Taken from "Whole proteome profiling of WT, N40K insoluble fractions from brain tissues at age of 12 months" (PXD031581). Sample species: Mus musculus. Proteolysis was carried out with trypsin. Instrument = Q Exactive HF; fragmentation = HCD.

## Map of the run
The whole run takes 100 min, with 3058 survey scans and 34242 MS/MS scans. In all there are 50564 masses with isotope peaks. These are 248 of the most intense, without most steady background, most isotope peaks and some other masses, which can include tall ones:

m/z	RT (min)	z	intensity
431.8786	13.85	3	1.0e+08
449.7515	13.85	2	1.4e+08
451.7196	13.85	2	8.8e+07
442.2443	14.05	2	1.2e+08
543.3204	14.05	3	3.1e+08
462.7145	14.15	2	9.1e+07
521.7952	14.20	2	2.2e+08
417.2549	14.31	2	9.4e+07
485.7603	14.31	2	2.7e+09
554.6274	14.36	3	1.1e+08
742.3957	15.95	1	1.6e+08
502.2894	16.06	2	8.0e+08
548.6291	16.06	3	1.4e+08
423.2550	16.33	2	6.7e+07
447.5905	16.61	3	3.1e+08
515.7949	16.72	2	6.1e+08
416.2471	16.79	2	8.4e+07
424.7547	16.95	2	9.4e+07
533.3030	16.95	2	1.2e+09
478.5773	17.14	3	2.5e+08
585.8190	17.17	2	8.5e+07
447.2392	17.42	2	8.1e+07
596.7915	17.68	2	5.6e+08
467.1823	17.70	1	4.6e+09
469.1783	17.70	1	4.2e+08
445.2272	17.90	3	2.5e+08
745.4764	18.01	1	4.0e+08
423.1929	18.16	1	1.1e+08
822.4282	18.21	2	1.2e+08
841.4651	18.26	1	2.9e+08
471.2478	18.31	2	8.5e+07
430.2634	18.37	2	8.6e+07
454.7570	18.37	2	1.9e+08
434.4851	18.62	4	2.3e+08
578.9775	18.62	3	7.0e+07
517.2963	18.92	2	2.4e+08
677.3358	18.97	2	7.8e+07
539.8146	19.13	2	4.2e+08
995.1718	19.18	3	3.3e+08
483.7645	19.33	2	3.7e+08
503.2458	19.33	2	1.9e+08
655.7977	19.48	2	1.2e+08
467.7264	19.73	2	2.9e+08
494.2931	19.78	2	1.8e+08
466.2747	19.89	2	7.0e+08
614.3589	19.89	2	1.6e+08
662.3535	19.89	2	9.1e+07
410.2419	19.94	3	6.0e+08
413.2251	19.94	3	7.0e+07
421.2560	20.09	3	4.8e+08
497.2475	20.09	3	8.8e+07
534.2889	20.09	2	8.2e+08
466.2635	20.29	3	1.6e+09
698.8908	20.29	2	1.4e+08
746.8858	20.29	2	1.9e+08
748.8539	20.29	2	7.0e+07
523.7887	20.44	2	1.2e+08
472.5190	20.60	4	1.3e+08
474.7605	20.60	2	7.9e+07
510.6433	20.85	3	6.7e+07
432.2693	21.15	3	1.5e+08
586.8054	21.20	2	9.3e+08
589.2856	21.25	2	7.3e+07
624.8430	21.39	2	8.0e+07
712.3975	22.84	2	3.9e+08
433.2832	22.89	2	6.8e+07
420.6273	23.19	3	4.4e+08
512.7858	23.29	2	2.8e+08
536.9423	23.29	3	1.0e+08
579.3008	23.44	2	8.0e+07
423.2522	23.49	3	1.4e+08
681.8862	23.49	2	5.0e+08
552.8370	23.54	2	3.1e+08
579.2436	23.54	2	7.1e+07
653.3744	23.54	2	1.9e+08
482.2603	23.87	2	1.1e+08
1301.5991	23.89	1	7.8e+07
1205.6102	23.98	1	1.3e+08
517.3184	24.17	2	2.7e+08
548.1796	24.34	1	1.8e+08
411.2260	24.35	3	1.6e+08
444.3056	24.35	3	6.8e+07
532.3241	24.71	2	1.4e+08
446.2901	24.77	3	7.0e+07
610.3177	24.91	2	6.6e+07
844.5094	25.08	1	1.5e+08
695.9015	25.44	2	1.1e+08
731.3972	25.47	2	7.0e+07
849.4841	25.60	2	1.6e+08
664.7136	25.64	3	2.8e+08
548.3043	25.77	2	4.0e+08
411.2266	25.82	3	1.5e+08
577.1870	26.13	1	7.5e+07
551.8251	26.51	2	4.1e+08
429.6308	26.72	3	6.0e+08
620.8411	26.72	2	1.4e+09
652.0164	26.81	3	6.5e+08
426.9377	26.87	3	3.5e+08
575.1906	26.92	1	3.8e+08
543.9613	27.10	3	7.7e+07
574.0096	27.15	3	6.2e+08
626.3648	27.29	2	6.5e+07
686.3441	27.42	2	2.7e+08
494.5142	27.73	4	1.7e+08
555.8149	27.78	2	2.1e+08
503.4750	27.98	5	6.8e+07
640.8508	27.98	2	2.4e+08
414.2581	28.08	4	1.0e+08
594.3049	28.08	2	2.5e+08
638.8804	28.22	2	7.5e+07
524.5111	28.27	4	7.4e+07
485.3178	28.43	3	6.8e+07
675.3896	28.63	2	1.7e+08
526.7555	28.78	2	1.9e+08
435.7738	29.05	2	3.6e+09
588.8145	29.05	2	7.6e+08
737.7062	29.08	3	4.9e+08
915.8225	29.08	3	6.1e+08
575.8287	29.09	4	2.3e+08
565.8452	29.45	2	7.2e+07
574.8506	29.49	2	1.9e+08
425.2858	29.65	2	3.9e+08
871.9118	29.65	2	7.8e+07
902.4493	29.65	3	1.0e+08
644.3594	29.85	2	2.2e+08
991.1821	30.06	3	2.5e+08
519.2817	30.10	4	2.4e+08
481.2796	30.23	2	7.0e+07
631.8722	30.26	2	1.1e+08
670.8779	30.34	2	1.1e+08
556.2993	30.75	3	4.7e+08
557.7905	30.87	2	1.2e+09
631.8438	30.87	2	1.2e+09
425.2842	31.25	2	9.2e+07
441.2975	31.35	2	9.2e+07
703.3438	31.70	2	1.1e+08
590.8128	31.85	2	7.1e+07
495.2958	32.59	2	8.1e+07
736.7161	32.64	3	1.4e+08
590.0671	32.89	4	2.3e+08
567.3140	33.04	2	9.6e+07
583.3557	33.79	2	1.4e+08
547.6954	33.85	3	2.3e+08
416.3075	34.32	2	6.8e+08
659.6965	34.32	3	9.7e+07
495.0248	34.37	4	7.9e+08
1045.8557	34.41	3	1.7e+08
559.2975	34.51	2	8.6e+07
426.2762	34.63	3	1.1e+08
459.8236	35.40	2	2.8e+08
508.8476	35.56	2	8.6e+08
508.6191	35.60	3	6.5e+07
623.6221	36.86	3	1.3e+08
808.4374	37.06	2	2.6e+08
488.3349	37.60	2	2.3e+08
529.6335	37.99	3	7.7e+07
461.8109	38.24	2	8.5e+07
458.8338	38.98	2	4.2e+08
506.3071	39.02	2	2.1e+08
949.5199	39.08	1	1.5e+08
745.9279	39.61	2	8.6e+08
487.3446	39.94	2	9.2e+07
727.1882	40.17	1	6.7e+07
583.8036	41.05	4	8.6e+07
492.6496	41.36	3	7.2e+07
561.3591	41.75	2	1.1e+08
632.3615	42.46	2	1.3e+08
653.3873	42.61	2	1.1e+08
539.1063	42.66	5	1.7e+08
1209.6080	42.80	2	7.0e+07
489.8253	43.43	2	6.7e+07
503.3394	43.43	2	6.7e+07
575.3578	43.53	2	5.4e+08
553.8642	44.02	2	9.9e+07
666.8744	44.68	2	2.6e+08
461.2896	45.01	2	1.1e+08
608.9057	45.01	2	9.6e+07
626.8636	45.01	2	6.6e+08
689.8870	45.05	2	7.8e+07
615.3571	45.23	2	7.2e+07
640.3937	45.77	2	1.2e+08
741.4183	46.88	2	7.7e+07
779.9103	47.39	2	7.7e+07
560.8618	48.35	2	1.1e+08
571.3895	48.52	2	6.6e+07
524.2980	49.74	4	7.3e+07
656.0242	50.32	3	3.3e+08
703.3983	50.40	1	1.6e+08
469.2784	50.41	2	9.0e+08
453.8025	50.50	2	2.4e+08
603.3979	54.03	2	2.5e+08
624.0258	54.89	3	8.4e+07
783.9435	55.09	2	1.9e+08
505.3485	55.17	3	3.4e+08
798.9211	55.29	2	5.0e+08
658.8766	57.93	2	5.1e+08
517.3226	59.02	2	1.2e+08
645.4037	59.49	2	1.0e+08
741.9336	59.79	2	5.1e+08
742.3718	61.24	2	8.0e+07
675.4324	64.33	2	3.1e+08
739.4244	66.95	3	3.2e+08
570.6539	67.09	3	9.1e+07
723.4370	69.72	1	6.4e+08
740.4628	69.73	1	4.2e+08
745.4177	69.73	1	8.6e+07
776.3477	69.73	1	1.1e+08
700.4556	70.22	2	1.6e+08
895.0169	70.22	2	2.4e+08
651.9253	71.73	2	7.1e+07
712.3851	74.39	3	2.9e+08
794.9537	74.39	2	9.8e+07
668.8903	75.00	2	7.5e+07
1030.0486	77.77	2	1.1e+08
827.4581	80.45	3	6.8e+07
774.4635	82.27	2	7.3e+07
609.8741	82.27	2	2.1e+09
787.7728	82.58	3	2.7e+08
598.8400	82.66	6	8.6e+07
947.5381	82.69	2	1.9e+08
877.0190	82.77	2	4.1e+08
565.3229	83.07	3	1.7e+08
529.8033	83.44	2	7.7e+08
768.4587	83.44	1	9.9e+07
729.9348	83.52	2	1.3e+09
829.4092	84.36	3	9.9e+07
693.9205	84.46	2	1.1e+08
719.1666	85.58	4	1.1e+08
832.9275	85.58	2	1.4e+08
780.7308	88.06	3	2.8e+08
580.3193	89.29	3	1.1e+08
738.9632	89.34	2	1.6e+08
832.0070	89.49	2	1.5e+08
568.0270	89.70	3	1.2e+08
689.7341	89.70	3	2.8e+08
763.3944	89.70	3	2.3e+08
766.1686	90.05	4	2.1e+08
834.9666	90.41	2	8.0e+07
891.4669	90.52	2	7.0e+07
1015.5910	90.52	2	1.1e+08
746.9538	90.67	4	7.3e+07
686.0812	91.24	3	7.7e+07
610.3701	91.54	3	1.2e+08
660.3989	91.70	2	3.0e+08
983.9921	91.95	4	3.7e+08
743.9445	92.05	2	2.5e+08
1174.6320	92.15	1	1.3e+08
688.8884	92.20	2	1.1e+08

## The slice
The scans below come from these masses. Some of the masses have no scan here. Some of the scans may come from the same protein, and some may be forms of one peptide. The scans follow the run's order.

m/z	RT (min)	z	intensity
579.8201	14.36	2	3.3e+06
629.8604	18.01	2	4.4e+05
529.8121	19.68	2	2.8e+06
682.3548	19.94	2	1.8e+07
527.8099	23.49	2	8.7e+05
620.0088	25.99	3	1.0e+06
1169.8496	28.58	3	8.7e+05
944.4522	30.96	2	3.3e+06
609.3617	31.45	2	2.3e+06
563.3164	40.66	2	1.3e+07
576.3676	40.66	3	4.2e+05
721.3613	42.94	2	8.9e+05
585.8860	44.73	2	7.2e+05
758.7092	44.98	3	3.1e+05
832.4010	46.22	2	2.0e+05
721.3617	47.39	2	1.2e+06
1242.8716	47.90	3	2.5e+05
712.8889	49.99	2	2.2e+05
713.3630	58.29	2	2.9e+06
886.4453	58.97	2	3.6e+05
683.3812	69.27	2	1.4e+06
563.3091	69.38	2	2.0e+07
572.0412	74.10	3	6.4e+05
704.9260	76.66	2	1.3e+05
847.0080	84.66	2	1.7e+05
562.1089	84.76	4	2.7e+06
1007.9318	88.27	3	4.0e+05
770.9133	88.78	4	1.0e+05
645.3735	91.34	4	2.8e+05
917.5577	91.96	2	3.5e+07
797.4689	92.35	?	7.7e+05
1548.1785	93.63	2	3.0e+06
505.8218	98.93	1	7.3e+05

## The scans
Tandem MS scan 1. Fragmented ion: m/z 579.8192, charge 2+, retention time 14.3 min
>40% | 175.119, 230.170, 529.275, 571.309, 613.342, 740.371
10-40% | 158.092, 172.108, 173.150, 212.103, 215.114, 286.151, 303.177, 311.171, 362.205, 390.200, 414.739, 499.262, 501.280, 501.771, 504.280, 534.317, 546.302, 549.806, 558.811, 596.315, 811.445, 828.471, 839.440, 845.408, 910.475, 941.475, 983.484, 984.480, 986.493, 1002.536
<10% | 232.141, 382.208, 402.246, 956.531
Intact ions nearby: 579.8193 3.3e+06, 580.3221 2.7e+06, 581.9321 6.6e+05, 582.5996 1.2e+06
Candidate peptides:
* [TMT6plex]-C[Carbamidomethyl]RPNVAGR [good]
Protein: Laminin subunit alpha-5 (Lama5, Q61001)
Identified fragments: 175.119: y1; 232.141: y2; 303.177: y3; 402.246: y4; 613.342: y6; 390.200: b1; 546.302: b2; 158.092: y1-NH3; 215.114: y2-NH3; 286.151: y3-NH3; 499.262: y5-NH3; 596.315: y6-NH3; 529.275: b2-NH3; 740.371: b4-NH3; 839.440: b5-NH3; 910.475: b6-NH3; 362.205: a1; 571.309: p-NH3++; 212.103: int PN; 311.171: int PNV; 382.208: int PNVA; 230.170: intact tag

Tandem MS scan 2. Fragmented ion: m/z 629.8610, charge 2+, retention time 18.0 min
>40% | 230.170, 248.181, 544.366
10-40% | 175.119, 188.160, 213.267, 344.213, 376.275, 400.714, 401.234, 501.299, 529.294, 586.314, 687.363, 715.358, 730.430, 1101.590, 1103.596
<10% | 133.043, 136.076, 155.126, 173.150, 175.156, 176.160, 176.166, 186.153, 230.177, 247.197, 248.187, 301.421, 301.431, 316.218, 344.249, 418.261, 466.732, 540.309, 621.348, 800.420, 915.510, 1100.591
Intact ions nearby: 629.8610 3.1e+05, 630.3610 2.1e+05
Candidate peptides:
* [TMT6plex]-NGQGEPAK[TMT6plex] [firm]
Protein: Peptidyl-prolyl cis-trans isomerase NIMA-interacting 1 (Pin1, Q9QUR7)
Identified fragments: 376.275: y1; 544.366: y3; 730.430: y5; 915.510: y7; 344.213: b1; 401.234: b2; 529.294: b3; 586.314: b4; 715.358: b5; 316.218: a1; 501.299: a3; 687.363: a5; 621.348: p-NH3++; 230.170: intact tag

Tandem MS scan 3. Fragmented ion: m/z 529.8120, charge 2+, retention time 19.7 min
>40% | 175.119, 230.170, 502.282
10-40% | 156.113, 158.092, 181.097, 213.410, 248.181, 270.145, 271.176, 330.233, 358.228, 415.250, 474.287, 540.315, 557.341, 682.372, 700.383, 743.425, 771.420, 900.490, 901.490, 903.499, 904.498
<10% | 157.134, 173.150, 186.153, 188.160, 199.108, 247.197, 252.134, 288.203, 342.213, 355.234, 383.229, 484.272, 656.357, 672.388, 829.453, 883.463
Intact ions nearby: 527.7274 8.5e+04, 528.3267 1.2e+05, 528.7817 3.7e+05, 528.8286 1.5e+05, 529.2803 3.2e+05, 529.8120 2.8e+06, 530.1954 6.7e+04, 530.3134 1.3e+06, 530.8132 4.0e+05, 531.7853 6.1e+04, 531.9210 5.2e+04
Candidate peptides:
* [TMT6plex]-QGSPTALR [firm]
Protein: TBC1 domain family, member 19 (Tbc1d19, Q8VDV7)
Identified fragments: 175.119: y1; 288.203: y2; 557.341: y5; 358.228: b1; 415.250: b2; 502.282: b3; 700.383: b5; 771.420: b6; 158.092: y1-NH3; 271.176: y2-NH3; 342.213: y3-NH3; 540.315: y5-NH3; 484.272: b3-H2O; 682.372: b5-H2O; 330.233: a1; 474.287: a3; 672.388: a5; 743.425: a6; 181.097: int PT-H2O; 199.108: int PT; 252.134: int PTA-H2O; 270.145: int PTA; 383.229: int PTAL; 230.170: intact tag

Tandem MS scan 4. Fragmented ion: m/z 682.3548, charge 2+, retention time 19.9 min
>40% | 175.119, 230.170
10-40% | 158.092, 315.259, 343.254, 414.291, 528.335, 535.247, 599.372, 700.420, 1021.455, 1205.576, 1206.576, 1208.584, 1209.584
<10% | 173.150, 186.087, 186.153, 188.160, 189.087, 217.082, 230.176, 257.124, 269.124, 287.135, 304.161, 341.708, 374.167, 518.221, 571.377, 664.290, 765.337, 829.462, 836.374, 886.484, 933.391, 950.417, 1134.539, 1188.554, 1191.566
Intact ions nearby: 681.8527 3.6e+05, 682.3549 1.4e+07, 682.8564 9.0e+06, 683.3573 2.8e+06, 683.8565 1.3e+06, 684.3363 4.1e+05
Candidate peptides:
* [TMT6plex]-IANATEGSSER [firm]
Protein: Poly(rC)-binding protein 3 (Pcbp3, P57722)
Identified fragments: 175.119: y1; 304.161: y2; 535.247: y5; 664.290: y6; 765.337: y7; 836.374: y8; 950.417: y9; 1021.455: y10; 343.254: b1; 414.291: b2; 528.335: b3; 599.372: b4; 700.420: b5; 829.462: b6; 886.484: b7; 158.092: y1-NH3; 287.135: y2-NH3; 374.167: y3-NH3; 518.221: y5-NH3; 933.391: y9-NH3; 315.259: a1; 571.377: a4; 186.087: int AN; 189.087: int SE-CO; 217.082: int SE; 257.124: int ANA; 230.170: intact tag

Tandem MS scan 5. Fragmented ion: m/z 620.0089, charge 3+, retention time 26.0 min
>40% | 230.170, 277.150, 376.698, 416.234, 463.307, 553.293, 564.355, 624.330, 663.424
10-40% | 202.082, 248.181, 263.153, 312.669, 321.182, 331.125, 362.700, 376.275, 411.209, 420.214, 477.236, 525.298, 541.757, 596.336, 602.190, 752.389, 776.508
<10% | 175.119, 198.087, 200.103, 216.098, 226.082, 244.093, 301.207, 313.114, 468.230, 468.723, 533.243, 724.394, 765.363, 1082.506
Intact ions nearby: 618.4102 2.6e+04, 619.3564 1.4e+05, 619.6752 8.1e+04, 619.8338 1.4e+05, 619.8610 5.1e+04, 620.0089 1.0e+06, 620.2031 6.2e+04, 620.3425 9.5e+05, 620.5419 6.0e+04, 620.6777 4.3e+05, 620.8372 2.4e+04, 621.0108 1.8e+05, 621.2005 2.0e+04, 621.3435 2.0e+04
Candidate peptides:
* [TMT6plex]-ADHAQSNEIVTSK[TMT6plex] [firm]
Protein: 480-kDa ankyrinG (Ank3, W6PPR4)
Identified fragments: 376.275: y1; 463.307: y2; 564.355: y3; 663.424: y4; 776.508: y5; 301.207: b1; 416.234: b2; 553.293: b3; 277.150: b3++; 624.330: b4; 312.669: b4++; 752.389: b5; 376.698: b5++; 420.214: b6++; 477.236: b7++; 1082.506: b8; 541.757: b8++; 411.209: b6-H2O++; 468.230: b7-H2O++; 468.723: b7-NH3++; 533.243: b8-NH3++; 525.298: a3; 596.336: a4; 724.394: a5; 198.087: int QS-H2O; 200.103: int AQ; 202.082: int SN; 216.098: int QS; 226.082: int NE-H2O; 244.093: int NE; 313.114: int SNE-H2O; 331.125: int SNE; 230.170: intact tag

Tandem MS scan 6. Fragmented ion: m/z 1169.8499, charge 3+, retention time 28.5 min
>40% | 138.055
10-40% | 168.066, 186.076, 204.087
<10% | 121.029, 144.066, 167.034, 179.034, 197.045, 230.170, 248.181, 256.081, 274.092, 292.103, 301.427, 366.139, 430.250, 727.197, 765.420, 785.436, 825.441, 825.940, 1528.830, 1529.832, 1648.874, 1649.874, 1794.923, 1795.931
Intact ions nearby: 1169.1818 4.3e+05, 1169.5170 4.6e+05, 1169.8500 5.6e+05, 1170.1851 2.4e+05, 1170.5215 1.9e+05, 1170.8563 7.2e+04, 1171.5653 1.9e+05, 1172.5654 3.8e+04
Candidate peptides:
* [TMT6plex]-EALNQAVN[Glycan:HexNAc4Hex5Fuc1NeuAc1]TTR via the M+2 peak [good]
Protein: Laminin subunit alpha-5 (Lama5, Q61001)
Identified fragments: 430.250: b2; 785.436: b5; 138.055: HexNAc fragment; 144.066: HexNAc fragment; 168.066: HexNAc-2H2O; 186.076: HexNAc-H2O; 204.087: HexNAc; 274.092: NeuAc-H2O; 292.103: NeuAc; 366.139: HexHexNAc; 1648.874: Y1; 1794.923: Y1+Fuc; 230.170: intact tag; 1649.874: Y1 13C; 1795.931: Y1+Fuc 13C

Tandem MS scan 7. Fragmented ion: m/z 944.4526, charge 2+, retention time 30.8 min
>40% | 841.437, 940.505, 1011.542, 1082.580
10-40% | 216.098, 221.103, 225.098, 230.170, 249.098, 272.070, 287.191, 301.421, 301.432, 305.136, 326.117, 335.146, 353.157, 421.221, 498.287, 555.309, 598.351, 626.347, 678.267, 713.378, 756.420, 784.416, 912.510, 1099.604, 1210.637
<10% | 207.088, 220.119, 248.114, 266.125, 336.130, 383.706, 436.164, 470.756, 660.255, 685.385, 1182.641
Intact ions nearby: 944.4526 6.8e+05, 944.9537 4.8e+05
Candidate peptides:
* [TMT6plex]-GPNGASAGVAAQHSQC[Carbamidomethyl]F [firm]
Protein: Pyruvate dehydrogenase E1 component subunit beta, mitochondrial (Pdhb, Q9D051)
Identified fragments: 326.117: y2; 678.267: y5; 287.191: b1; 498.287: b3; 555.309: b4; 626.347: b5; 713.378: b6; 784.416: b7; 841.437: b8; 940.505: b9; 1011.542: b10; 1082.580: b11; 1210.637: b12; 436.164: y3-H2O; 660.255: y5-H2O; 598.351: a5; 685.385: a6; 756.420: a7; 912.510: a9; 1182.641: a12; 207.088: int HS-H2O; 216.098: int SQ; 225.098: int HS; 266.125: int QH; 335.146: int QHS-H2O; 353.157: int QHS; 230.170: intact tag

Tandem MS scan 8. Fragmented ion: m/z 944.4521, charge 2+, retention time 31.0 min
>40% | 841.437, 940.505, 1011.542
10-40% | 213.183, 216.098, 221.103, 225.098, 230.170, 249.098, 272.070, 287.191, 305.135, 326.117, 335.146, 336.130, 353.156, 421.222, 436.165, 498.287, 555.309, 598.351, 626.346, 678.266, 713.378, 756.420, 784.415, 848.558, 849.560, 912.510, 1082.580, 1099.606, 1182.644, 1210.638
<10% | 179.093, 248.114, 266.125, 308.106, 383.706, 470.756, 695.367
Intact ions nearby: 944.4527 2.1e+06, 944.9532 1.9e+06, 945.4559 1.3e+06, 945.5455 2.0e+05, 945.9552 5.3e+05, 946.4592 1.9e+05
Same precursor as scan 7 and at about the same time. The peaks in common include scan 7's b7, b8, b9, b10, b11, b12, y2 and y5.
Candidate peptides:
* [TMT6plex]-GPNGASAGVAAQHSQC[Carbamidomethyl]F [firm]
Protein: Pyruvate dehydrogenase E1 component subunit beta, mitochondrial (Pdhb, Q9D051)
Identified fragments: 326.117: y2; 678.266: y5; 287.191: b1; 498.287: b3; 555.309: b4; 626.346: b5; 713.378: b6; 784.415: b7; 841.437: b8; 940.505: b9; 1011.542: b10; 1082.580: b11; 1210.638: b12; 308.106: y2-H2O; 436.165: y3-H2O; 695.367: b6-H2O; 598.351: a5; 756.420: a7; 912.510: a9; 1182.644: a12; 216.098: int SQ; 225.098: int HS; 266.125: int QH; 335.146: int QHS-H2O; 353.156: int QHS; 230.170: intact tag

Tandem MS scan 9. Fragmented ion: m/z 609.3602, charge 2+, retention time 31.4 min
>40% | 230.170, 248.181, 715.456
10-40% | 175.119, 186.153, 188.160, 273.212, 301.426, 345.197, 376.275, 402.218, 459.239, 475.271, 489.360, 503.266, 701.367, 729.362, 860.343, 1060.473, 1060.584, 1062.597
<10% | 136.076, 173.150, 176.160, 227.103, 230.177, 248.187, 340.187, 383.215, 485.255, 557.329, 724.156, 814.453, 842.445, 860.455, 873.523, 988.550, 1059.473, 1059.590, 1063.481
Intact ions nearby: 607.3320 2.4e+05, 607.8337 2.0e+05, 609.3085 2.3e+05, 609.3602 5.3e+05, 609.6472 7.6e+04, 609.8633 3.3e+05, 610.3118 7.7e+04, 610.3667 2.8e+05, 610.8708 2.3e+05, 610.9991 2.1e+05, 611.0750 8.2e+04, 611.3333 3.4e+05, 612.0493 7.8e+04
Candidate peptides:
* [TMT6plex]-DGTPELK[TMT6plex] [firm]
Protein: Predicted gene, 19935 (Gm19935, A0A1B0GSF9)
Identified fragments: 376.275: y1; 489.360: y2; 715.456: y4; 873.523: y6; 345.197: b1; 402.218: b2; 503.266: b3; 729.362: b5; 842.445: b6; 485.255: b3-H2O; 475.271: a3; 701.367: a5; 814.453: a6; 227.103: int PE; 340.187: int PEL; 230.170: intact tag

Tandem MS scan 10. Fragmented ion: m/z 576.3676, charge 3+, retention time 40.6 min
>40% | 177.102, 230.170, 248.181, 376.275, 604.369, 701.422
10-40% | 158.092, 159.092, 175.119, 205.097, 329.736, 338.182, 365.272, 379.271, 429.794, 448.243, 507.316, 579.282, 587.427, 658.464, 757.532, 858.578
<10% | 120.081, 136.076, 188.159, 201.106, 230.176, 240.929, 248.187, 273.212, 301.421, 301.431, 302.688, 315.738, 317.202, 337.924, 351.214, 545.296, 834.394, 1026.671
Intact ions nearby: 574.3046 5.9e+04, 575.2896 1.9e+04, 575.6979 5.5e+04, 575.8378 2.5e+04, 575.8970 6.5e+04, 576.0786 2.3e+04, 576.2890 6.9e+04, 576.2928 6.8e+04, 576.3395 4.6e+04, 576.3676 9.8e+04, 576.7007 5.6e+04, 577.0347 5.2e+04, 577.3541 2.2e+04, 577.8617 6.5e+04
Candidate peptides:
* [TMT6plex]-K[TMT6plex]AVTPAPPMK[TMT6plex] [firm]
Protein: NADH dehydrogenase [ubiquinone] 1 alpha subcomplex subunit 7 (Ndufa7, Q9Z1P6)
Identified fragments: 376.275: y1; 507.316: y2; 604.369: y3; 302.688: y3++; 701.422: y4; 351.214: y4++; 587.427: b1; 658.464: b2; 329.736: b2++; 757.532: b3; 379.271: b3++; 858.578: b4; 429.794: b4++; 1026.671: b6; 230.170: intact tag

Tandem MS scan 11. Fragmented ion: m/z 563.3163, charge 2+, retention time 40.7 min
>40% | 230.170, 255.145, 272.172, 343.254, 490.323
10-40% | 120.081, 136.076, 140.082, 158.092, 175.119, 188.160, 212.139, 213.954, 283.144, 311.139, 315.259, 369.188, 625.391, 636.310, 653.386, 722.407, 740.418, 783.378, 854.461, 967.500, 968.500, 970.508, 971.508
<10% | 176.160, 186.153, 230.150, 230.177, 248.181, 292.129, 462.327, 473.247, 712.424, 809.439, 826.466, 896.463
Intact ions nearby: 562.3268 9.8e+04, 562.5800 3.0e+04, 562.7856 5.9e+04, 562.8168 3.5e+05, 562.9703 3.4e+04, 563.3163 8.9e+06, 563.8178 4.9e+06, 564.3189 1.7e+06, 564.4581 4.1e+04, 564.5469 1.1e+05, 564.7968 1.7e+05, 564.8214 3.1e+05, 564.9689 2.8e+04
Candidate peptides:
* [TMT6plex]-LFYSNPR [firm]
Protein: Cyclin-dependent kinase-like 5 (Cdkl5, Q3UTQ8)
Identified fragments: 175.119: y1; 272.172: y2; 473.247: y4; 636.310: y5; 783.378: y6; 343.254: b1; 490.323: b2; 653.386: b3; 740.418: b4; 854.461: b5; 158.092: y1-NH3; 255.145: y2-NH3; 369.188: y3-NH3; 722.407: b4-H2O; 315.259: a1; 462.327: a2; 625.391: a3; 712.424: a4; 826.466: a5; 283.144: int FY-CO; 311.139: int FY; 120.081: F immonium; 136.076: Y immonium; 230.170: intact tag

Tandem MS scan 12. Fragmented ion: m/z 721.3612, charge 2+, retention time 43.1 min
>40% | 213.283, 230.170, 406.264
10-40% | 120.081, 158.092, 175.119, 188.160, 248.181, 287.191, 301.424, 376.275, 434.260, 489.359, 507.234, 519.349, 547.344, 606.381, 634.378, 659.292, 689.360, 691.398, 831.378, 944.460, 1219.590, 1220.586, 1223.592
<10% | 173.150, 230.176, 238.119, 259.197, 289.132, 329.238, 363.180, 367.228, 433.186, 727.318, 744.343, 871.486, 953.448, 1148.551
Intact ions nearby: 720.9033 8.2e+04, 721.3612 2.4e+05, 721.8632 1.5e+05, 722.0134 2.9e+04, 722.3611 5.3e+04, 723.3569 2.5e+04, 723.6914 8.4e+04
Candidate peptides:
* [TMT6plex]-GFLSGPM[Oxidation]GSGMR [firm]
Protein: Myelin expression factor 2 (Myef2, Q8C854)
Identified fragments: 175.119: y1; 363.180: y3; 507.234: y5; 287.191: b1; 434.260: b2; 547.344: b3; 634.378: b4; 691.398: b5; 158.092: y1-NH3; 289.132: y2-NH3; 433.186: y4-NH3; 744.343: y8-CH4SO; 831.378: y9-CH4SO; 944.460: y10-CH4SO; 871.486: b7-CH4SO; 259.197: a1; 406.264: a2; 519.349: a3; 606.381: a4; 689.360: p-CH4SO++; 120.081: F immonium; 230.170: intact tag

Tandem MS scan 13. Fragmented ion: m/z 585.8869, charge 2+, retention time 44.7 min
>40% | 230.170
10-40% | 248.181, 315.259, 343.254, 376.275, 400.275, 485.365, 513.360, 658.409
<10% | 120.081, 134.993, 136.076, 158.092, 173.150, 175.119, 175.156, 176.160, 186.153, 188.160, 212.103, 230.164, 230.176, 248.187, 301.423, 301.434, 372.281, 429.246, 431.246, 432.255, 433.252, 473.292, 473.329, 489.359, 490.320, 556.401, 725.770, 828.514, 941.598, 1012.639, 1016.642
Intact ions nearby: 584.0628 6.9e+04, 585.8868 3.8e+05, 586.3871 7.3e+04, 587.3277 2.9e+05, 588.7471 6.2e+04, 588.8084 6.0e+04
Candidate peptides:
* [TMT6plex]-LGLAPNK[TMT6plex] [fair]
Protein: m7GpppN-mRNA hydrolase (Dcp2, Q9CYC6), if the peptide is right
Identified fragments: 376.275: y1; 490.320: y2; 658.409: y4; 828.514: y6; 343.254: b1; 400.275: b2; 513.360: b3; 473.292: y2-NH3; 315.259: a1; 372.281: a2; 485.365: a3; 212.103: int PN; 230.170: intact tag

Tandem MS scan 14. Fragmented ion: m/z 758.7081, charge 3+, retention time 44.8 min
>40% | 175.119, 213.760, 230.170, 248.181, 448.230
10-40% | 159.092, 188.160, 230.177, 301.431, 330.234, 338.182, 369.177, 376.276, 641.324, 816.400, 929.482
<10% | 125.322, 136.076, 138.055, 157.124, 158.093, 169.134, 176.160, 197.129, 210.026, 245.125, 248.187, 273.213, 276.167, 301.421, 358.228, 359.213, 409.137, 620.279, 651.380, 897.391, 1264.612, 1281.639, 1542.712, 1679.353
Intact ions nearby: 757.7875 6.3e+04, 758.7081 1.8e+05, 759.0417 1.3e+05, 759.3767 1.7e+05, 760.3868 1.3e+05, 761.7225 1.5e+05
Candidate peptides:
* [TMT6plex]-QM[Oxidation]ARPGGEGTDLPVGDWSR [good]
Protein: Laminin subunit alpha-3 (Lama3, Q61789)
Identified fragments: 175.119: y1; 448.230: y3; 620.279: y5; 816.400: y7; 929.482: y8; 1542.712: y15; 358.228: b1; 158.093: y1-NH3; 245.125: y2-NH3; 1281.639: b11-CH4SO; 330.234: a1; 369.177: int PVGD; 159.092: W immonium; 230.170: intact tag

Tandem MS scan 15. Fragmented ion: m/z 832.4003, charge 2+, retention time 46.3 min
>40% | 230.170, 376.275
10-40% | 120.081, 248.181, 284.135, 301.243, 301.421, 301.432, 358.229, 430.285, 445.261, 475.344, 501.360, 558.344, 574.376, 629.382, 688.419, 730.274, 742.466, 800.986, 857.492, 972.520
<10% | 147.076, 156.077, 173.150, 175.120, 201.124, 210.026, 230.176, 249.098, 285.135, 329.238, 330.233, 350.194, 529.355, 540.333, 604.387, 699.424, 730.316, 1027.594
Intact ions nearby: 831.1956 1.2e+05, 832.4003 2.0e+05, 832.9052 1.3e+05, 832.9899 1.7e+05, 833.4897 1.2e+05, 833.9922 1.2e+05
Candidate peptides:
* [TMT6plex]-QSIAIDDC[Carbamidomethyl]TFHQ [firm]
Protein: AP-2 complex subunit mu (Ap2m1, P84091)
Identified fragments: 147.076: y1; 284.135: y2; 358.229: b1; 445.261: b2; 558.344: b3; 629.382: b4; 742.466: b5; 857.492: b6; 972.520: b7; 540.333: b3-H2O; 330.233: a1; 120.081: F immonium; 230.170: intact tag

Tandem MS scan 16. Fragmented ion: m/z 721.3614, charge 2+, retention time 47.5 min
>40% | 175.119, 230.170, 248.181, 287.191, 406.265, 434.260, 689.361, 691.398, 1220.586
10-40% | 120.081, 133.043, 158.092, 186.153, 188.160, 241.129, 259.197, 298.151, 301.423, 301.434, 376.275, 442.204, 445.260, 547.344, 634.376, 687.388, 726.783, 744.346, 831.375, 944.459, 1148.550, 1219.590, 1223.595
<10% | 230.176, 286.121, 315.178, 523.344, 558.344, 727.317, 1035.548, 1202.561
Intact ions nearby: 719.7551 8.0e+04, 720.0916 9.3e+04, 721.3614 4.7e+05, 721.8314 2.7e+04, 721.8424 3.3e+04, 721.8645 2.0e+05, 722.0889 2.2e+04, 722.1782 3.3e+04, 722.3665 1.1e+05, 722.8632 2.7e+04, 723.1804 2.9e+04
The same precursor as scan 12, but 4 min later. Recurring here: that scan's b1, b2, b3, b4, b5 and y1.
Candidate peptides:
* [TMT6plex]-GFLSGPM[Oxidation]GSGMR [fair]
* [TMT6plex]-GFLSGPMGSGM[Oxidation]R [speculative]
The doubt is over which residue is modified.
Protein: Myelin expression factor 2 (Myef2, Q8C854)
Identified fragments, taking the likeliest candidate: 175.119: y1; 287.191: b1; 434.260: b2; 547.344: b3; 634.376: b4; 691.398: b5; 158.092: y1-NH3; 744.346: y8-CH4SO; 831.375: y9-CH4SO; 944.459: y10-CH4SO; 259.197: a1; 406.265: a2; 689.361: p-CH4SO++; 120.081: F immonium; 230.170: intact tag

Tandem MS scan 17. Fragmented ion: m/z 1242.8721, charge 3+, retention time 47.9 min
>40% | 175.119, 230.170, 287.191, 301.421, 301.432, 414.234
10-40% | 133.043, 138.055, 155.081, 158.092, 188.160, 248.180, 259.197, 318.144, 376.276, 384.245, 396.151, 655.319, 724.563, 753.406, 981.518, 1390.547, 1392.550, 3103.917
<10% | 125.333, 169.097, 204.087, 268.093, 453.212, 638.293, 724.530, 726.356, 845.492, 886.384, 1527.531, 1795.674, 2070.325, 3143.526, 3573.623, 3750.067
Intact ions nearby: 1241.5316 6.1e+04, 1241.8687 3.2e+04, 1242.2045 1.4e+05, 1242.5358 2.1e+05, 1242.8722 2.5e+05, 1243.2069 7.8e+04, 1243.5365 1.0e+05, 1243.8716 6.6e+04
Candidate peptides:
* [TMT6plex]-GPPASNVELC[Carbamidomethyl]M[Oxidation]C[Carbamidomethyl]PANYRGDSC[Carbamidomethyl]QEC[Carbamidomethyl]APGYYR via the M+2 peak [fair]
* [TMT6plex]-GPPASNVELC[Carbamidomethyl]MC[Carbamidomethyl]P[Oxidation]ANYRGDSC[Carbamidomethyl]QEC[Carbamidomethyl]APGYYR via the M+2 peak [speculative]
The doubt is over which residue is modified.
Protein: Laminin subunit alpha-5 (Lama5, Q61001)
Identified fragments, taking the likeliest candidate: 175.119: y1; 655.319: y5; 726.356: y6; 886.384: y7; 1390.547: y11; 287.191: b1; 384.245: b2; 753.406: b6; 981.518: b8; 158.092: y1-NH3; 638.293: y5-NH3; 259.197: a1; 318.144: int PGY; 133.043: C(cam) immonium; 230.170: intact tag

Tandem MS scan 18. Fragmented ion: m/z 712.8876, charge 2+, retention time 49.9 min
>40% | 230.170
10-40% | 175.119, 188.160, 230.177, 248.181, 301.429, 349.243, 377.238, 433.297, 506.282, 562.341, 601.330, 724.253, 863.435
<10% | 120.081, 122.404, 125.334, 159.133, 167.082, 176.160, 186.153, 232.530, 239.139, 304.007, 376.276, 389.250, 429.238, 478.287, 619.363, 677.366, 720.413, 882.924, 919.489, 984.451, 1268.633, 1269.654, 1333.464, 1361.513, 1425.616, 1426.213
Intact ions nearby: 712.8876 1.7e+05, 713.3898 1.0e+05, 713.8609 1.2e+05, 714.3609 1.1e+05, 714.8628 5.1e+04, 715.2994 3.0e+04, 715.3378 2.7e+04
Candidate peptides:
* [TMT6plex]-FELEDEGK[TMT6plex] [firm]
Protein: Family with sequence similarity 184, member A (Fam184a, E9PW83)
Identified fragments: 376.276: y1; 433.297: y2; 562.341: y3; 677.366: y4; 919.489: y6; 377.238: b1; 506.282: b2; 619.363: b3; 863.435: b5; 349.243: a1; 478.287: a2; 120.081: F immonium; 230.170: intact tag

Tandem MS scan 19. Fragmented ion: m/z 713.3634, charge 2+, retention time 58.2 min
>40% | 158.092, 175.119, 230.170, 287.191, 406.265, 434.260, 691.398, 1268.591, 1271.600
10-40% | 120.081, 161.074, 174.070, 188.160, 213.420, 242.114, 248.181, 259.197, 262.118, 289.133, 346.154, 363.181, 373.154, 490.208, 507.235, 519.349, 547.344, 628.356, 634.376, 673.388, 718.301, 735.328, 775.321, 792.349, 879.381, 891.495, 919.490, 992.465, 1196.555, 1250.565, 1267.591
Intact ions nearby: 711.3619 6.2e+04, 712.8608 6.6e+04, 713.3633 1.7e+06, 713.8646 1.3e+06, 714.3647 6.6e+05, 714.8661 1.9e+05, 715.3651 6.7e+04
Against scan 12, this peptide measures about 16.00 Da lighter. The peaks in common include scan 12's b1, b2, b3, b4, b5, y1, y3 and y5.
Candidate peptides:
* [TMT6plex]-GFLSGPMGSGMR [firm]
Protein: Myelin expression factor 2 (Myef2, Q8C854)
Identified fragments: 175.119: y1; 363.181: y3; 507.235: y5; 735.328: y7; 792.349: y8; 879.381: y9; 992.465: y10; 287.191: b1; 434.260: b2; 547.344: b3; 634.376: b4; 691.398: b5; 919.490: b7; 158.092: y1-NH3; 289.133: y2-NH3; 346.154: y3-NH3; 490.208: y5-NH3; 718.301: y7-NH3; 775.321: y8-NH3; 673.388: b5-H2O; 259.197: a1; 406.265: a2; 519.349: a3; 891.495: a7; 242.114: int SGP; 373.154: int SGPM; 120.081: F immonium; 230.170: intact tag

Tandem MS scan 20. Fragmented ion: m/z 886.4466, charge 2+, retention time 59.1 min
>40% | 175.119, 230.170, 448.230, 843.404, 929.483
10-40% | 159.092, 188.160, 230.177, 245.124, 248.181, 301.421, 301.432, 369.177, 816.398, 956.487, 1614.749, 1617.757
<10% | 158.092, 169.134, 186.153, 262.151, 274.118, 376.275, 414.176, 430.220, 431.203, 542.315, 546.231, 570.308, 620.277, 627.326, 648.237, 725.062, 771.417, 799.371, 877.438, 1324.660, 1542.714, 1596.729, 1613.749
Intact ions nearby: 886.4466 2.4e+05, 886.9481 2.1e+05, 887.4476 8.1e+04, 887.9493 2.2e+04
Against scan 14, the neutral mass is about 502.22 Da lighter. The peaks in common include scan 14's y1, y3, y5, y7 and y8.
Candidate peptides:
* [TMT6plex]-PGGEGTDLPVGDWSR [firm]
Protein: Laminin subunit alpha-3 (Lama3, Q61789)
Identified fragments: 175.119: y1; 262.151: y2; 448.230: y3; 620.277: y5; 816.398: y7; 929.483: y8; 570.308: b4; 627.326: b5; 843.404: b7; 956.487: b8; 1324.660: b12; 158.092: y1-NH3; 245.124: y2-NH3; 430.220: y3-H2O; 431.203: y3-NH3; 546.231: y4-NH3; 799.371: y7-NH3; 542.315: a4; 877.438: p-H2O++; 274.118: int WS; 369.177: int PVGD; 159.092: W immonium; 230.170: intact tag

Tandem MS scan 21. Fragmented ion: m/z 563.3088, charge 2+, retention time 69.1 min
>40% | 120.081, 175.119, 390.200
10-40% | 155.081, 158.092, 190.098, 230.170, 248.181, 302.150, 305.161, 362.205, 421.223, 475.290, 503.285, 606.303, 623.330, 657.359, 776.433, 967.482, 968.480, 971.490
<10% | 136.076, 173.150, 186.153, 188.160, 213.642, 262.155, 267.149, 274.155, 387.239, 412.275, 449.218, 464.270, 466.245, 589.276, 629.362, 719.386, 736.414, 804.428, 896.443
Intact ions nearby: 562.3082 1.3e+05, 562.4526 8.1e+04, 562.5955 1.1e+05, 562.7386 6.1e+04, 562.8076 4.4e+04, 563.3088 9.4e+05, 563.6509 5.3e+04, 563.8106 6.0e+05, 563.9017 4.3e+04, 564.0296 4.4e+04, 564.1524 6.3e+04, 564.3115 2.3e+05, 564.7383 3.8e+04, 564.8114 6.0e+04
Candidate peptides:
* [TMT6plex]-C[Carbamidomethyl]LPGFFR [firm]
Protein: Laminin subunit alpha-5 (Lama5, Q61001)
Identified fragments: 175.119: y1; 623.330: y5; 736.414: y6; 390.200: b1; 503.285: b2; 657.359: b4; 804.428: b5; 158.092: y1-NH3; 305.161: y2-NH3; 606.303: y5-NH3; 719.386: y6-NH3; 362.205: a1; 475.290: a2; 629.362: a4; 776.433: a5; 155.081: int PG; 302.150: int PGF; 449.218: int PGFF; 120.081: F immonium; 230.170: intact tag

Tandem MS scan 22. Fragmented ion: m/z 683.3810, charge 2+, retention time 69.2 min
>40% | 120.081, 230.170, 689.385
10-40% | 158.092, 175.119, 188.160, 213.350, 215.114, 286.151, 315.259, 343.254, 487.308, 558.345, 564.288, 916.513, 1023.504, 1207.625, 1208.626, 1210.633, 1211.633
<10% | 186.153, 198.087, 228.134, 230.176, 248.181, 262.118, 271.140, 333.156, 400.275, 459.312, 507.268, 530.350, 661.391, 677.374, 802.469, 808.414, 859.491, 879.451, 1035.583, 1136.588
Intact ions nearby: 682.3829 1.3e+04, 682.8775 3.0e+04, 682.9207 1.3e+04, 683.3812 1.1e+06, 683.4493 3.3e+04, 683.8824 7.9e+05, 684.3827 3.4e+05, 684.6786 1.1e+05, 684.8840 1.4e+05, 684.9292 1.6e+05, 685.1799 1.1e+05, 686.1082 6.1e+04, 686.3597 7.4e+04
Candidate peptides:
* [TMT6plex]-LGSAMIGGFAGR [firm]
Protein: Myelin expression factor 2 (Myef2, Q8C854)
Identified fragments: 175.119: y1; 507.268: y5; 564.288: y6; 677.374: y7; 808.414: y8; 879.451: y9; 1023.504: y11; 343.254: b1; 400.275: b2; 487.308: b3; 558.345: b4; 689.385: b5; 802.469: b6; 859.491: b7; 916.513: b8; 158.092: y1-NH3; 215.114: y2-NH3; 286.151: y3-NH3; 315.259: a1; 459.312: a3; 530.350: a4; 661.391: a5; 228.134: int IGG; 262.118: int GGF; 333.156: int GGFA; 120.081: F immonium; 230.170: intact tag

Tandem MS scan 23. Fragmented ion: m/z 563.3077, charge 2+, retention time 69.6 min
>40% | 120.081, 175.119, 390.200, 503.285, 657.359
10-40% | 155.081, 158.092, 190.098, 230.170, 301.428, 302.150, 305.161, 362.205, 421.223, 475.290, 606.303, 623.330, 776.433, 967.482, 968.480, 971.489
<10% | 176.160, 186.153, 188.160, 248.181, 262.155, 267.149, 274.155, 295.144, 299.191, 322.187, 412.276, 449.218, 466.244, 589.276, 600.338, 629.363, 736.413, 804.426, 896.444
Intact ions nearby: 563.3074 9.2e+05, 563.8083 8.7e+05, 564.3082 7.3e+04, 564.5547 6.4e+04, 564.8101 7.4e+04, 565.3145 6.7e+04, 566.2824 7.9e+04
Same precursor as scan 21. Recurring here: that scan's b1, b2, b4, b5, y1, y5 and y6.
Candidate peptides:
* [TMT6plex]-C[Carbamidomethyl]LPGFFR [firm]
Protein: Laminin subunit alpha-5 (Lama5, Q61001)
Identified fragments: 175.119: y1; 322.187: y2; 623.330: y5; 736.413: y6; 390.200: b1; 503.285: b2; 600.338: b3; 657.359: b4; 804.426: b5; 158.092: y1-NH3; 305.161: y2-NH3; 606.303: y5-NH3; 362.205: a1; 475.290: a2; 629.363: a4; 776.433: a5; 155.081: int PG; 267.149: int FF-CO; 295.144: int FF; 302.150: int PGF; 449.218: int PGFF; 120.081: F immonium; 230.170: intact tag

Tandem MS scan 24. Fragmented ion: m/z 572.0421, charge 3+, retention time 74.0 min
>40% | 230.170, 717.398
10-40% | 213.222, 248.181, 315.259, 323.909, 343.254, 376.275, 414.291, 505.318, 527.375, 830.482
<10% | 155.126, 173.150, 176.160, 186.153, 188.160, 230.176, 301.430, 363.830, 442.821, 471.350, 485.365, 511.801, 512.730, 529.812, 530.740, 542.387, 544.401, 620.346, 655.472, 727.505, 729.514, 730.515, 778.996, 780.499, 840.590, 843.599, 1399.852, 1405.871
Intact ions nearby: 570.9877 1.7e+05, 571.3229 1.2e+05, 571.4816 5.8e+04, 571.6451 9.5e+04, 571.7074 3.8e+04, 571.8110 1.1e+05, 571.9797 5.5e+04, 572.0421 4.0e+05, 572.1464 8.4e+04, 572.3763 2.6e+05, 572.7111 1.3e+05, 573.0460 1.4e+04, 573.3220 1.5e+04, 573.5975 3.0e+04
Candidate peptides:
* [TMT6plex]-LAIK[TMT6plex]LPDEK[TMT6plex] [firm]
Protein: ATP-dependent 6-phosphofructokinase, platelet type (Pfkp, Q9WUA3)
Identified fragments: 376.275: y1; 505.318: y2; 620.346: y3; 717.398: y4; 830.482: y5; 343.254: b1; 414.291: b2; 527.375: b3; 442.821: b4++; 315.259: a1; 471.350: int IK[TMT6plex]; 542.387: int AIK[TMT6plex]; 655.472: int AIK[TMT6plex]L; 230.170: intact tag

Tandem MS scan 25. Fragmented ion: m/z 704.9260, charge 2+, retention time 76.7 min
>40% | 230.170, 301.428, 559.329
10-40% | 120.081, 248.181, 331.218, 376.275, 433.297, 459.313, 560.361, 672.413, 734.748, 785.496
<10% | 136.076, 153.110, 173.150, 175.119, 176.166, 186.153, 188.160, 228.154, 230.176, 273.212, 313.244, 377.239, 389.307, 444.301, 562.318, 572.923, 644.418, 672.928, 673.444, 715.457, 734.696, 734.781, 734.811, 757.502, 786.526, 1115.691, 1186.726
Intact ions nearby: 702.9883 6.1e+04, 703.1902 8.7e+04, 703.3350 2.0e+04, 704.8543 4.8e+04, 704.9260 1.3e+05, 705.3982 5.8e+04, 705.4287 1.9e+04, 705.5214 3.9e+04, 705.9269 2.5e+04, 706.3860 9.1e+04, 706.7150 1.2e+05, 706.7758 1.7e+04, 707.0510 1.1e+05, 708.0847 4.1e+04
Candidate peptides:
* [TMT6plex]-TLDLLTM[Oxidation]K[TMT6plex] [firm]
Protein: Septin-10 (Septin10, Q8C650)
Identified fragments: 376.275: y1; 331.218: b1; 444.301: b2; 559.329: b3; 672.413: b4; 785.496: b5; 459.313: y2-CH4SO; 560.361: y3-CH4SO; 673.444: y4-CH4SO; 786.526: y5-CH4SO; 644.418: a4; 757.502: a5; 672.928: p-CH4SO++; 230.170: intact tag

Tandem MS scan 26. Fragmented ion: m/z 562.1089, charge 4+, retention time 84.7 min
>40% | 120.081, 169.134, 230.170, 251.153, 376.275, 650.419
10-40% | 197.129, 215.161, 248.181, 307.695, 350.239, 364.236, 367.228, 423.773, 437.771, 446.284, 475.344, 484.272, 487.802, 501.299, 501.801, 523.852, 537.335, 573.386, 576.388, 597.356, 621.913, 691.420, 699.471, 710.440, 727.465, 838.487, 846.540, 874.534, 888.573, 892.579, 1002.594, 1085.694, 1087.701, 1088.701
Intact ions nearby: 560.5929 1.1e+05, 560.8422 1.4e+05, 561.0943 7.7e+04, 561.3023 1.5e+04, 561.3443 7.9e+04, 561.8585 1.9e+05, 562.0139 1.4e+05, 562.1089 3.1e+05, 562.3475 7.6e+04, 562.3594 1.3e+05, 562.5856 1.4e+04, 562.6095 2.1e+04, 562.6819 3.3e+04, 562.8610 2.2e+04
Candidate peptides:
* [TMT6plex]-RDLLFQPVAELK[TMT6plex]K[TMT6plex] via the M+1 peak [firm]
Protein: ATP-dependent 6-phosphofructokinase, platelet type (Pfkp, Q9WUA3)
Identified fragments: 376.275: y1; 523.852: y5++; 573.386: y6++; 621.913: y7++; 501.299: b2; 251.153: b2++; 307.695: b3++; 727.465: b4; 364.236: b4++; 874.534: b5; 437.771: b5++; 1002.594: b6; 501.801: b6++; 484.272: b2-NH3; 597.356: b3-NH3; 710.440: b4-NH3; 699.471: a4; 846.540: a5; 169.134: int PV-CO; 197.129: int PV; 120.081: F immonium; 230.170: intact tag

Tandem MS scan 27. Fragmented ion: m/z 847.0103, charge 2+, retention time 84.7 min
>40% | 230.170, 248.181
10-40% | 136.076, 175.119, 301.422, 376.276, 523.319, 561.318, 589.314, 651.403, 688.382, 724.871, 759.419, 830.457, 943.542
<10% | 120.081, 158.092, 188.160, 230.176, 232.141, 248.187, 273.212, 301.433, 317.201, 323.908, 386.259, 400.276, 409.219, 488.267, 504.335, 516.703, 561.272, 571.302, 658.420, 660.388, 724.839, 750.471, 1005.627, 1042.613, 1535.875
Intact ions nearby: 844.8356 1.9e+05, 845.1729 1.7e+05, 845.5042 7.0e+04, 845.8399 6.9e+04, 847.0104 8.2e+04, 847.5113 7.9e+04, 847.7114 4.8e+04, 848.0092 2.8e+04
Candidate peptides:
* [TMT6plex]-SGNTVAALVFQK[TMT6plex] [firm]
Protein: EEF1A lysine methyltransferase 2 (Eef1akmt2, Q9D853)
Identified fragments: 376.276: y1; 504.335: y2; 651.403: y3; 750.471: y4; 1005.627: y7; 317.201: b1; 488.267: b3; 589.314: b4; 688.382: b5; 759.419: b6; 830.457: b7; 943.542: b8; 1042.613: b9; 571.302: b4-H2O; 561.318: a4; 660.388: a5; 120.081: F immonium; 230.170: intact tag

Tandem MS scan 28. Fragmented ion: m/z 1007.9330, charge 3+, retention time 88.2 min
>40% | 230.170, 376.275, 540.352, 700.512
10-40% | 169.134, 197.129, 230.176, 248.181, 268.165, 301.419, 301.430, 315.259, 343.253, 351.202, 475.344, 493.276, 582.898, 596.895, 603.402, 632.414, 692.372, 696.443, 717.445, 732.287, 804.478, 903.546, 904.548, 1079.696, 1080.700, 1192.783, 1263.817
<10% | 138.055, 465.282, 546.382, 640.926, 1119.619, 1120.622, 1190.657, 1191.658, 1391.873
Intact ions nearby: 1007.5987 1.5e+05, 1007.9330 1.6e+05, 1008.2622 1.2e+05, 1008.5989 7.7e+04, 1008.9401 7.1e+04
Candidate peptides:
* [TMT6plex]-LK[TMT6plex]PPANIAQPVATAATDVSNGAVK[TMT6plex] via the M+1 peak [firm]
Protein: Protein strawberry notch homolog 1 (Sbno1, Q689Z5)
Identified fragments: 376.275: y1; 475.344: y2; 546.382: y3; 603.402: y4; 717.445: y5; 804.478: y6; 903.546: y7; 1119.619: y9; 1190.657: y10; 343.253: b1; 700.512: b2; 1079.696: b6; 540.352: b6++; 1192.783: b7; 596.895: b7++; 1263.817: b8; 632.414: b8++; 1391.873: b9; 696.443: b9++; 315.259: a1; 169.134: int PV-CO; 197.129: int PV; 268.165: int PVA; 493.276: int PPANI; 230.170: intact tag; 904.548: y7 13C; 1080.700: b6 13C; 1120.622: y9 13C; 1191.658: y10 13C

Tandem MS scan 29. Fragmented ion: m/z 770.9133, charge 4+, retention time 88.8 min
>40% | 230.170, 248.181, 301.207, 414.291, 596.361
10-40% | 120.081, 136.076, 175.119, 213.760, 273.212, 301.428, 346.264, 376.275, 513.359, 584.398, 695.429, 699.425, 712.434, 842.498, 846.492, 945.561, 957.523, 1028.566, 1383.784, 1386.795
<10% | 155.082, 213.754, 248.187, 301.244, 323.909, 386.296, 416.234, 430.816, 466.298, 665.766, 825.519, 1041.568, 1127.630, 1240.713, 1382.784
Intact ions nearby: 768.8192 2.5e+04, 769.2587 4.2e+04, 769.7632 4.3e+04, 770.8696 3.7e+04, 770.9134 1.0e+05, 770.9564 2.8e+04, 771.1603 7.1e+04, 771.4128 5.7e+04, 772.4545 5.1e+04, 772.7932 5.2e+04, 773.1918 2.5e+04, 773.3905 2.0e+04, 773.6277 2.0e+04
Candidate peptides:
* [TMT6plex]-HVFVIHFYQAEHPGFPTEVIVNGGR via the M+1 peak [tentative]
Protein: Laminin subunit alpha-3 (Lama3, Q61789), if the peptide is right
Identified fragments: 175.119: y1; 1041.568: y10; 466.298: b2; 712.434: b4; 825.519: b5; 120.081: F immonium; 136.076: Y immonium; 230.170: intact tag

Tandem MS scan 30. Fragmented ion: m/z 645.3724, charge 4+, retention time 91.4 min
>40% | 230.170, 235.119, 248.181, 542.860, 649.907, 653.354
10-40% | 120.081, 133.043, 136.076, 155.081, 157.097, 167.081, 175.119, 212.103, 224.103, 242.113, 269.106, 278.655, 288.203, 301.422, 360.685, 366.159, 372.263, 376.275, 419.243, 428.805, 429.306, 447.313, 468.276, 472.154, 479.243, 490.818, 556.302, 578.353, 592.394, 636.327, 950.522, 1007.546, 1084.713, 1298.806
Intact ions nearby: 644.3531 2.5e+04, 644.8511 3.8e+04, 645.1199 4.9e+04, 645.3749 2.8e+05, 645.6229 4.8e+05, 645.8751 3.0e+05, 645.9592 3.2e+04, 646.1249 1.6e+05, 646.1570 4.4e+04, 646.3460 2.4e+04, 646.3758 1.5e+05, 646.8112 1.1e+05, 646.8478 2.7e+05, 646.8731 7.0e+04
Candidate peptides:
* [TMT6plex]-K[TMT6plex]VGILDVDLC[Carbamidomethyl]GPSIPHMLR [firm]
Protein: Cytosolic Fe-S cluster assembly factor NUBP2 (Nubp2, Q9R061)
Identified fragments: 175.119: y1; 288.203: y2; 419.243: y3; 556.302: y4; 278.655: y4++; 653.354: y5; 950.522: y8; 1007.546: y9; 372.263: b3++; 428.805: b4++; 1084.713: b6; 542.860: b6++; 592.394: b7++; 1298.806: b8; 649.907: b8++; 636.327: y5-NH3; 155.081: int GP; 157.097: int VG; 224.103: int GPS-H2O; 235.119: int PH; 242.113: int GPS; 269.106: int HM; 366.159: int PHM; 479.243: int IPHM; 133.043: C(cam) immonium; 230.170: intact tag; 429.306: b4++ 13C

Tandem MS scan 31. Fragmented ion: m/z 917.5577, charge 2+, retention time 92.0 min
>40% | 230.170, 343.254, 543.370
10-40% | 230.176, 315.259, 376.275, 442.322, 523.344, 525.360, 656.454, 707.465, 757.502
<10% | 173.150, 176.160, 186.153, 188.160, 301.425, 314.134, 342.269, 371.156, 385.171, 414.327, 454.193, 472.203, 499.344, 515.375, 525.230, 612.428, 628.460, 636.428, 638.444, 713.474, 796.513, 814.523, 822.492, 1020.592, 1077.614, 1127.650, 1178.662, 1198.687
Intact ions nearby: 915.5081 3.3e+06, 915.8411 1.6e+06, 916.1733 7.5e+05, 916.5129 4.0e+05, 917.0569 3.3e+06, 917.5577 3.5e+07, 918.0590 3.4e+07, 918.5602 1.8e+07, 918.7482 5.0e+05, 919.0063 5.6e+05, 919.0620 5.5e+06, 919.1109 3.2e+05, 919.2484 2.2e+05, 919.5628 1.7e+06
Candidate peptides:
* [TMT6plex]-IVTITGPTDAIFK[TMT6plex] [firm]
Protein: Poly(rC)-binding protein 3 (Pcbp3, P57722)
Identified fragments: 376.275: y1; 523.344: y2; 636.428: y3; 707.465: y4; 822.492: y5; 1020.592: y7; 1077.614: y8; 1178.662: y9; 343.254: b1; 442.322: b2; 543.370: b3; 656.454: b4; 757.502: b5; 814.523: b6; 1127.650: b9; 1198.687: b10; 525.360: b3-H2O; 638.444: b4-H2O; 796.513: b6-H2O; 315.259: a1; 414.327: a2; 515.375: a3; 628.460: a4; 314.134: int PTD; 371.156: int GPTD; 385.171: int PTDA; 230.170: intact tag

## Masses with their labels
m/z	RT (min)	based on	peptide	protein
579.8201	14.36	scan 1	[TMT6plex]-C[Carbamidomethyl]RPNVAGR	Lama5
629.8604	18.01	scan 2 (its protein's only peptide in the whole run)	[TMT6plex]-NGQGEPAK[TMT6plex]	Pin1 (rests on one peptide)
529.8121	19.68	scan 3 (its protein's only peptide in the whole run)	[TMT6plex]-QGSPTALR	Tbc1d19 (rests on one peptide)
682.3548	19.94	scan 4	[TMT6plex]-IANATEGSSER	Pcbp3
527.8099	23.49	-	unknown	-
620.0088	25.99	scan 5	[TMT6plex]-ADHAQSNEIVTSK[TMT6plex]	Ank3
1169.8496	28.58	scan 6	[TMT6plex]-EALNQAVN[Glycan:HexNAc4Hex5Fuc1NeuAc1]TTR via the M+2 peak	Lama5
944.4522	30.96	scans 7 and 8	[TMT6plex]-GPNGASAGVAAQHSQC[Carbamidomethyl]F	Pdhb
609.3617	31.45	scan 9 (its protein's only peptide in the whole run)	[TMT6plex]-DGTPELK[TMT6plex]	Predicted gene, 19935 (A0A1B0GSF9) (rests on one peptide)
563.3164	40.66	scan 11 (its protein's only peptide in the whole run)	[TMT6plex]-LFYSNPR	Cdkl5 (rests on one peptide)
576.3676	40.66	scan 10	[TMT6plex]-K[TMT6plex]AVTPAPPMK[TMT6plex]	Ndufa7
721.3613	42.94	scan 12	[TMT6plex]-GFLSGPM[Oxidation]GSGMR	Myef2
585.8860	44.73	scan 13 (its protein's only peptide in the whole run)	[TMT6plex]-LGLAPNK[TMT6plex] (uncertain)	Dcp2, if the peptide is right (rests on one peptide)
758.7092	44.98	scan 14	[TMT6plex]-QM[Oxidation]ARPGGEGTDLPVGDWSR	Lama3
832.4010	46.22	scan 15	[TMT6plex]-QSIAIDDC[Carbamidomethyl]TFHQ	Ap2m1
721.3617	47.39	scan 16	[TMT6plex]-GFLSGPM[Oxidation]GSGMR (site uncertain)	Myef2
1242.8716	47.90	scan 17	[TMT6plex]-GPPASNVELC[Carbamidomethyl]M[Oxidation]C[Carbamidomethyl]PANYRGDSC[Carbamidomethyl]QEC[Carbamidomethyl]APGYYR via the M+2 peak (site uncertain)	Lama5
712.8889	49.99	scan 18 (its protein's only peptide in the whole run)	[TMT6plex]-FELEDEGK[TMT6plex]	Fam184a (rests on one peptide)
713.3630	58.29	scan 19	[TMT6plex]-GFLSGPMGSGMR	Myef2
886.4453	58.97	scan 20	[TMT6plex]-PGGEGTDLPVGDWSR	Lama3
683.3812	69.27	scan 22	[TMT6plex]-LGSAMIGGFAGR	Myef2
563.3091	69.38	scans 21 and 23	[TMT6plex]-C[Carbamidomethyl]LPGFFR	Lama5
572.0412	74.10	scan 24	[TMT6plex]-LAIK[TMT6plex]LPDEK[TMT6plex]	Pfkp
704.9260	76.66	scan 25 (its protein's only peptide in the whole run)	[TMT6plex]-TLDLLTM[Oxidation]K[TMT6plex]	Septin10 (rests on one peptide)
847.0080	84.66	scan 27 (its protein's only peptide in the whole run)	[TMT6plex]-SGNTVAALVFQK[TMT6plex]	Eef1akmt2 (rests on one peptide)
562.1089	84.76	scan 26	[TMT6plex]-RDLLFQPVAELK[TMT6plex]K[TMT6plex] via the M+1 peak	Pfkp
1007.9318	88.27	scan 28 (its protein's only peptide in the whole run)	[TMT6plex]-LK[TMT6plex]PPANIAQPVATAATDVSNGAVK[TMT6plex] via the M+1 peak	Sbno1 (rests on one peptide)
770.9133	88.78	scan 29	[TMT6plex]-HVFVIHFYQAEHPGFPTEVIVNGGR via the M+1 peak (uncertain)	Lama3, if the peptide is right
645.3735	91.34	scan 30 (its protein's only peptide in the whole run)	[TMT6plex]-K[TMT6plex]VGILDVDLC[Carbamidomethyl]GPSIPHMLR	Nubp2 (rests on one peptide)
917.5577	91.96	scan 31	[TMT6plex]-IVTITGPTDAIFK[TMT6plex]	Pcbp3
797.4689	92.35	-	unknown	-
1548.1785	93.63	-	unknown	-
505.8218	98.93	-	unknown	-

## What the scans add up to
- Scans 1, 6, 17, 21 and 23: 4 peptides of Laminin subunit alpha-5 (Lama5, Q61001). These scans cover residues 413-419, 1557-1564, 1823-1852 and 2388-2398 of its 3718 residues.
- Scans 4 and 31: 2 peptides of Poly(rC)-binding protein 3 (Pcbp3, P57722). These scans cover residues 90-102 and 329-339 of its 371 residues.
- Scans 12, 16, 19 and 22: 2 peptides of Myelin expression factor 2 (Myef2, Q8C854). These scans cover residues 426-437 and 495-506 of its 591 residues.
- Scans 14 and 20: 2 peptides of Laminin subunit alpha-3 (Lama3, Q61789). These scans cover residues 1947-1965 of its 3330 residues. Scan 29 may belong here too.
- Scans 24 and 26: 2 peptides of ATP-dependent 6-phosphofructokinase, platelet type (Pfkp, Q9WUA3). These scans cover residues 396-404 and 724-736 of its 784 residues.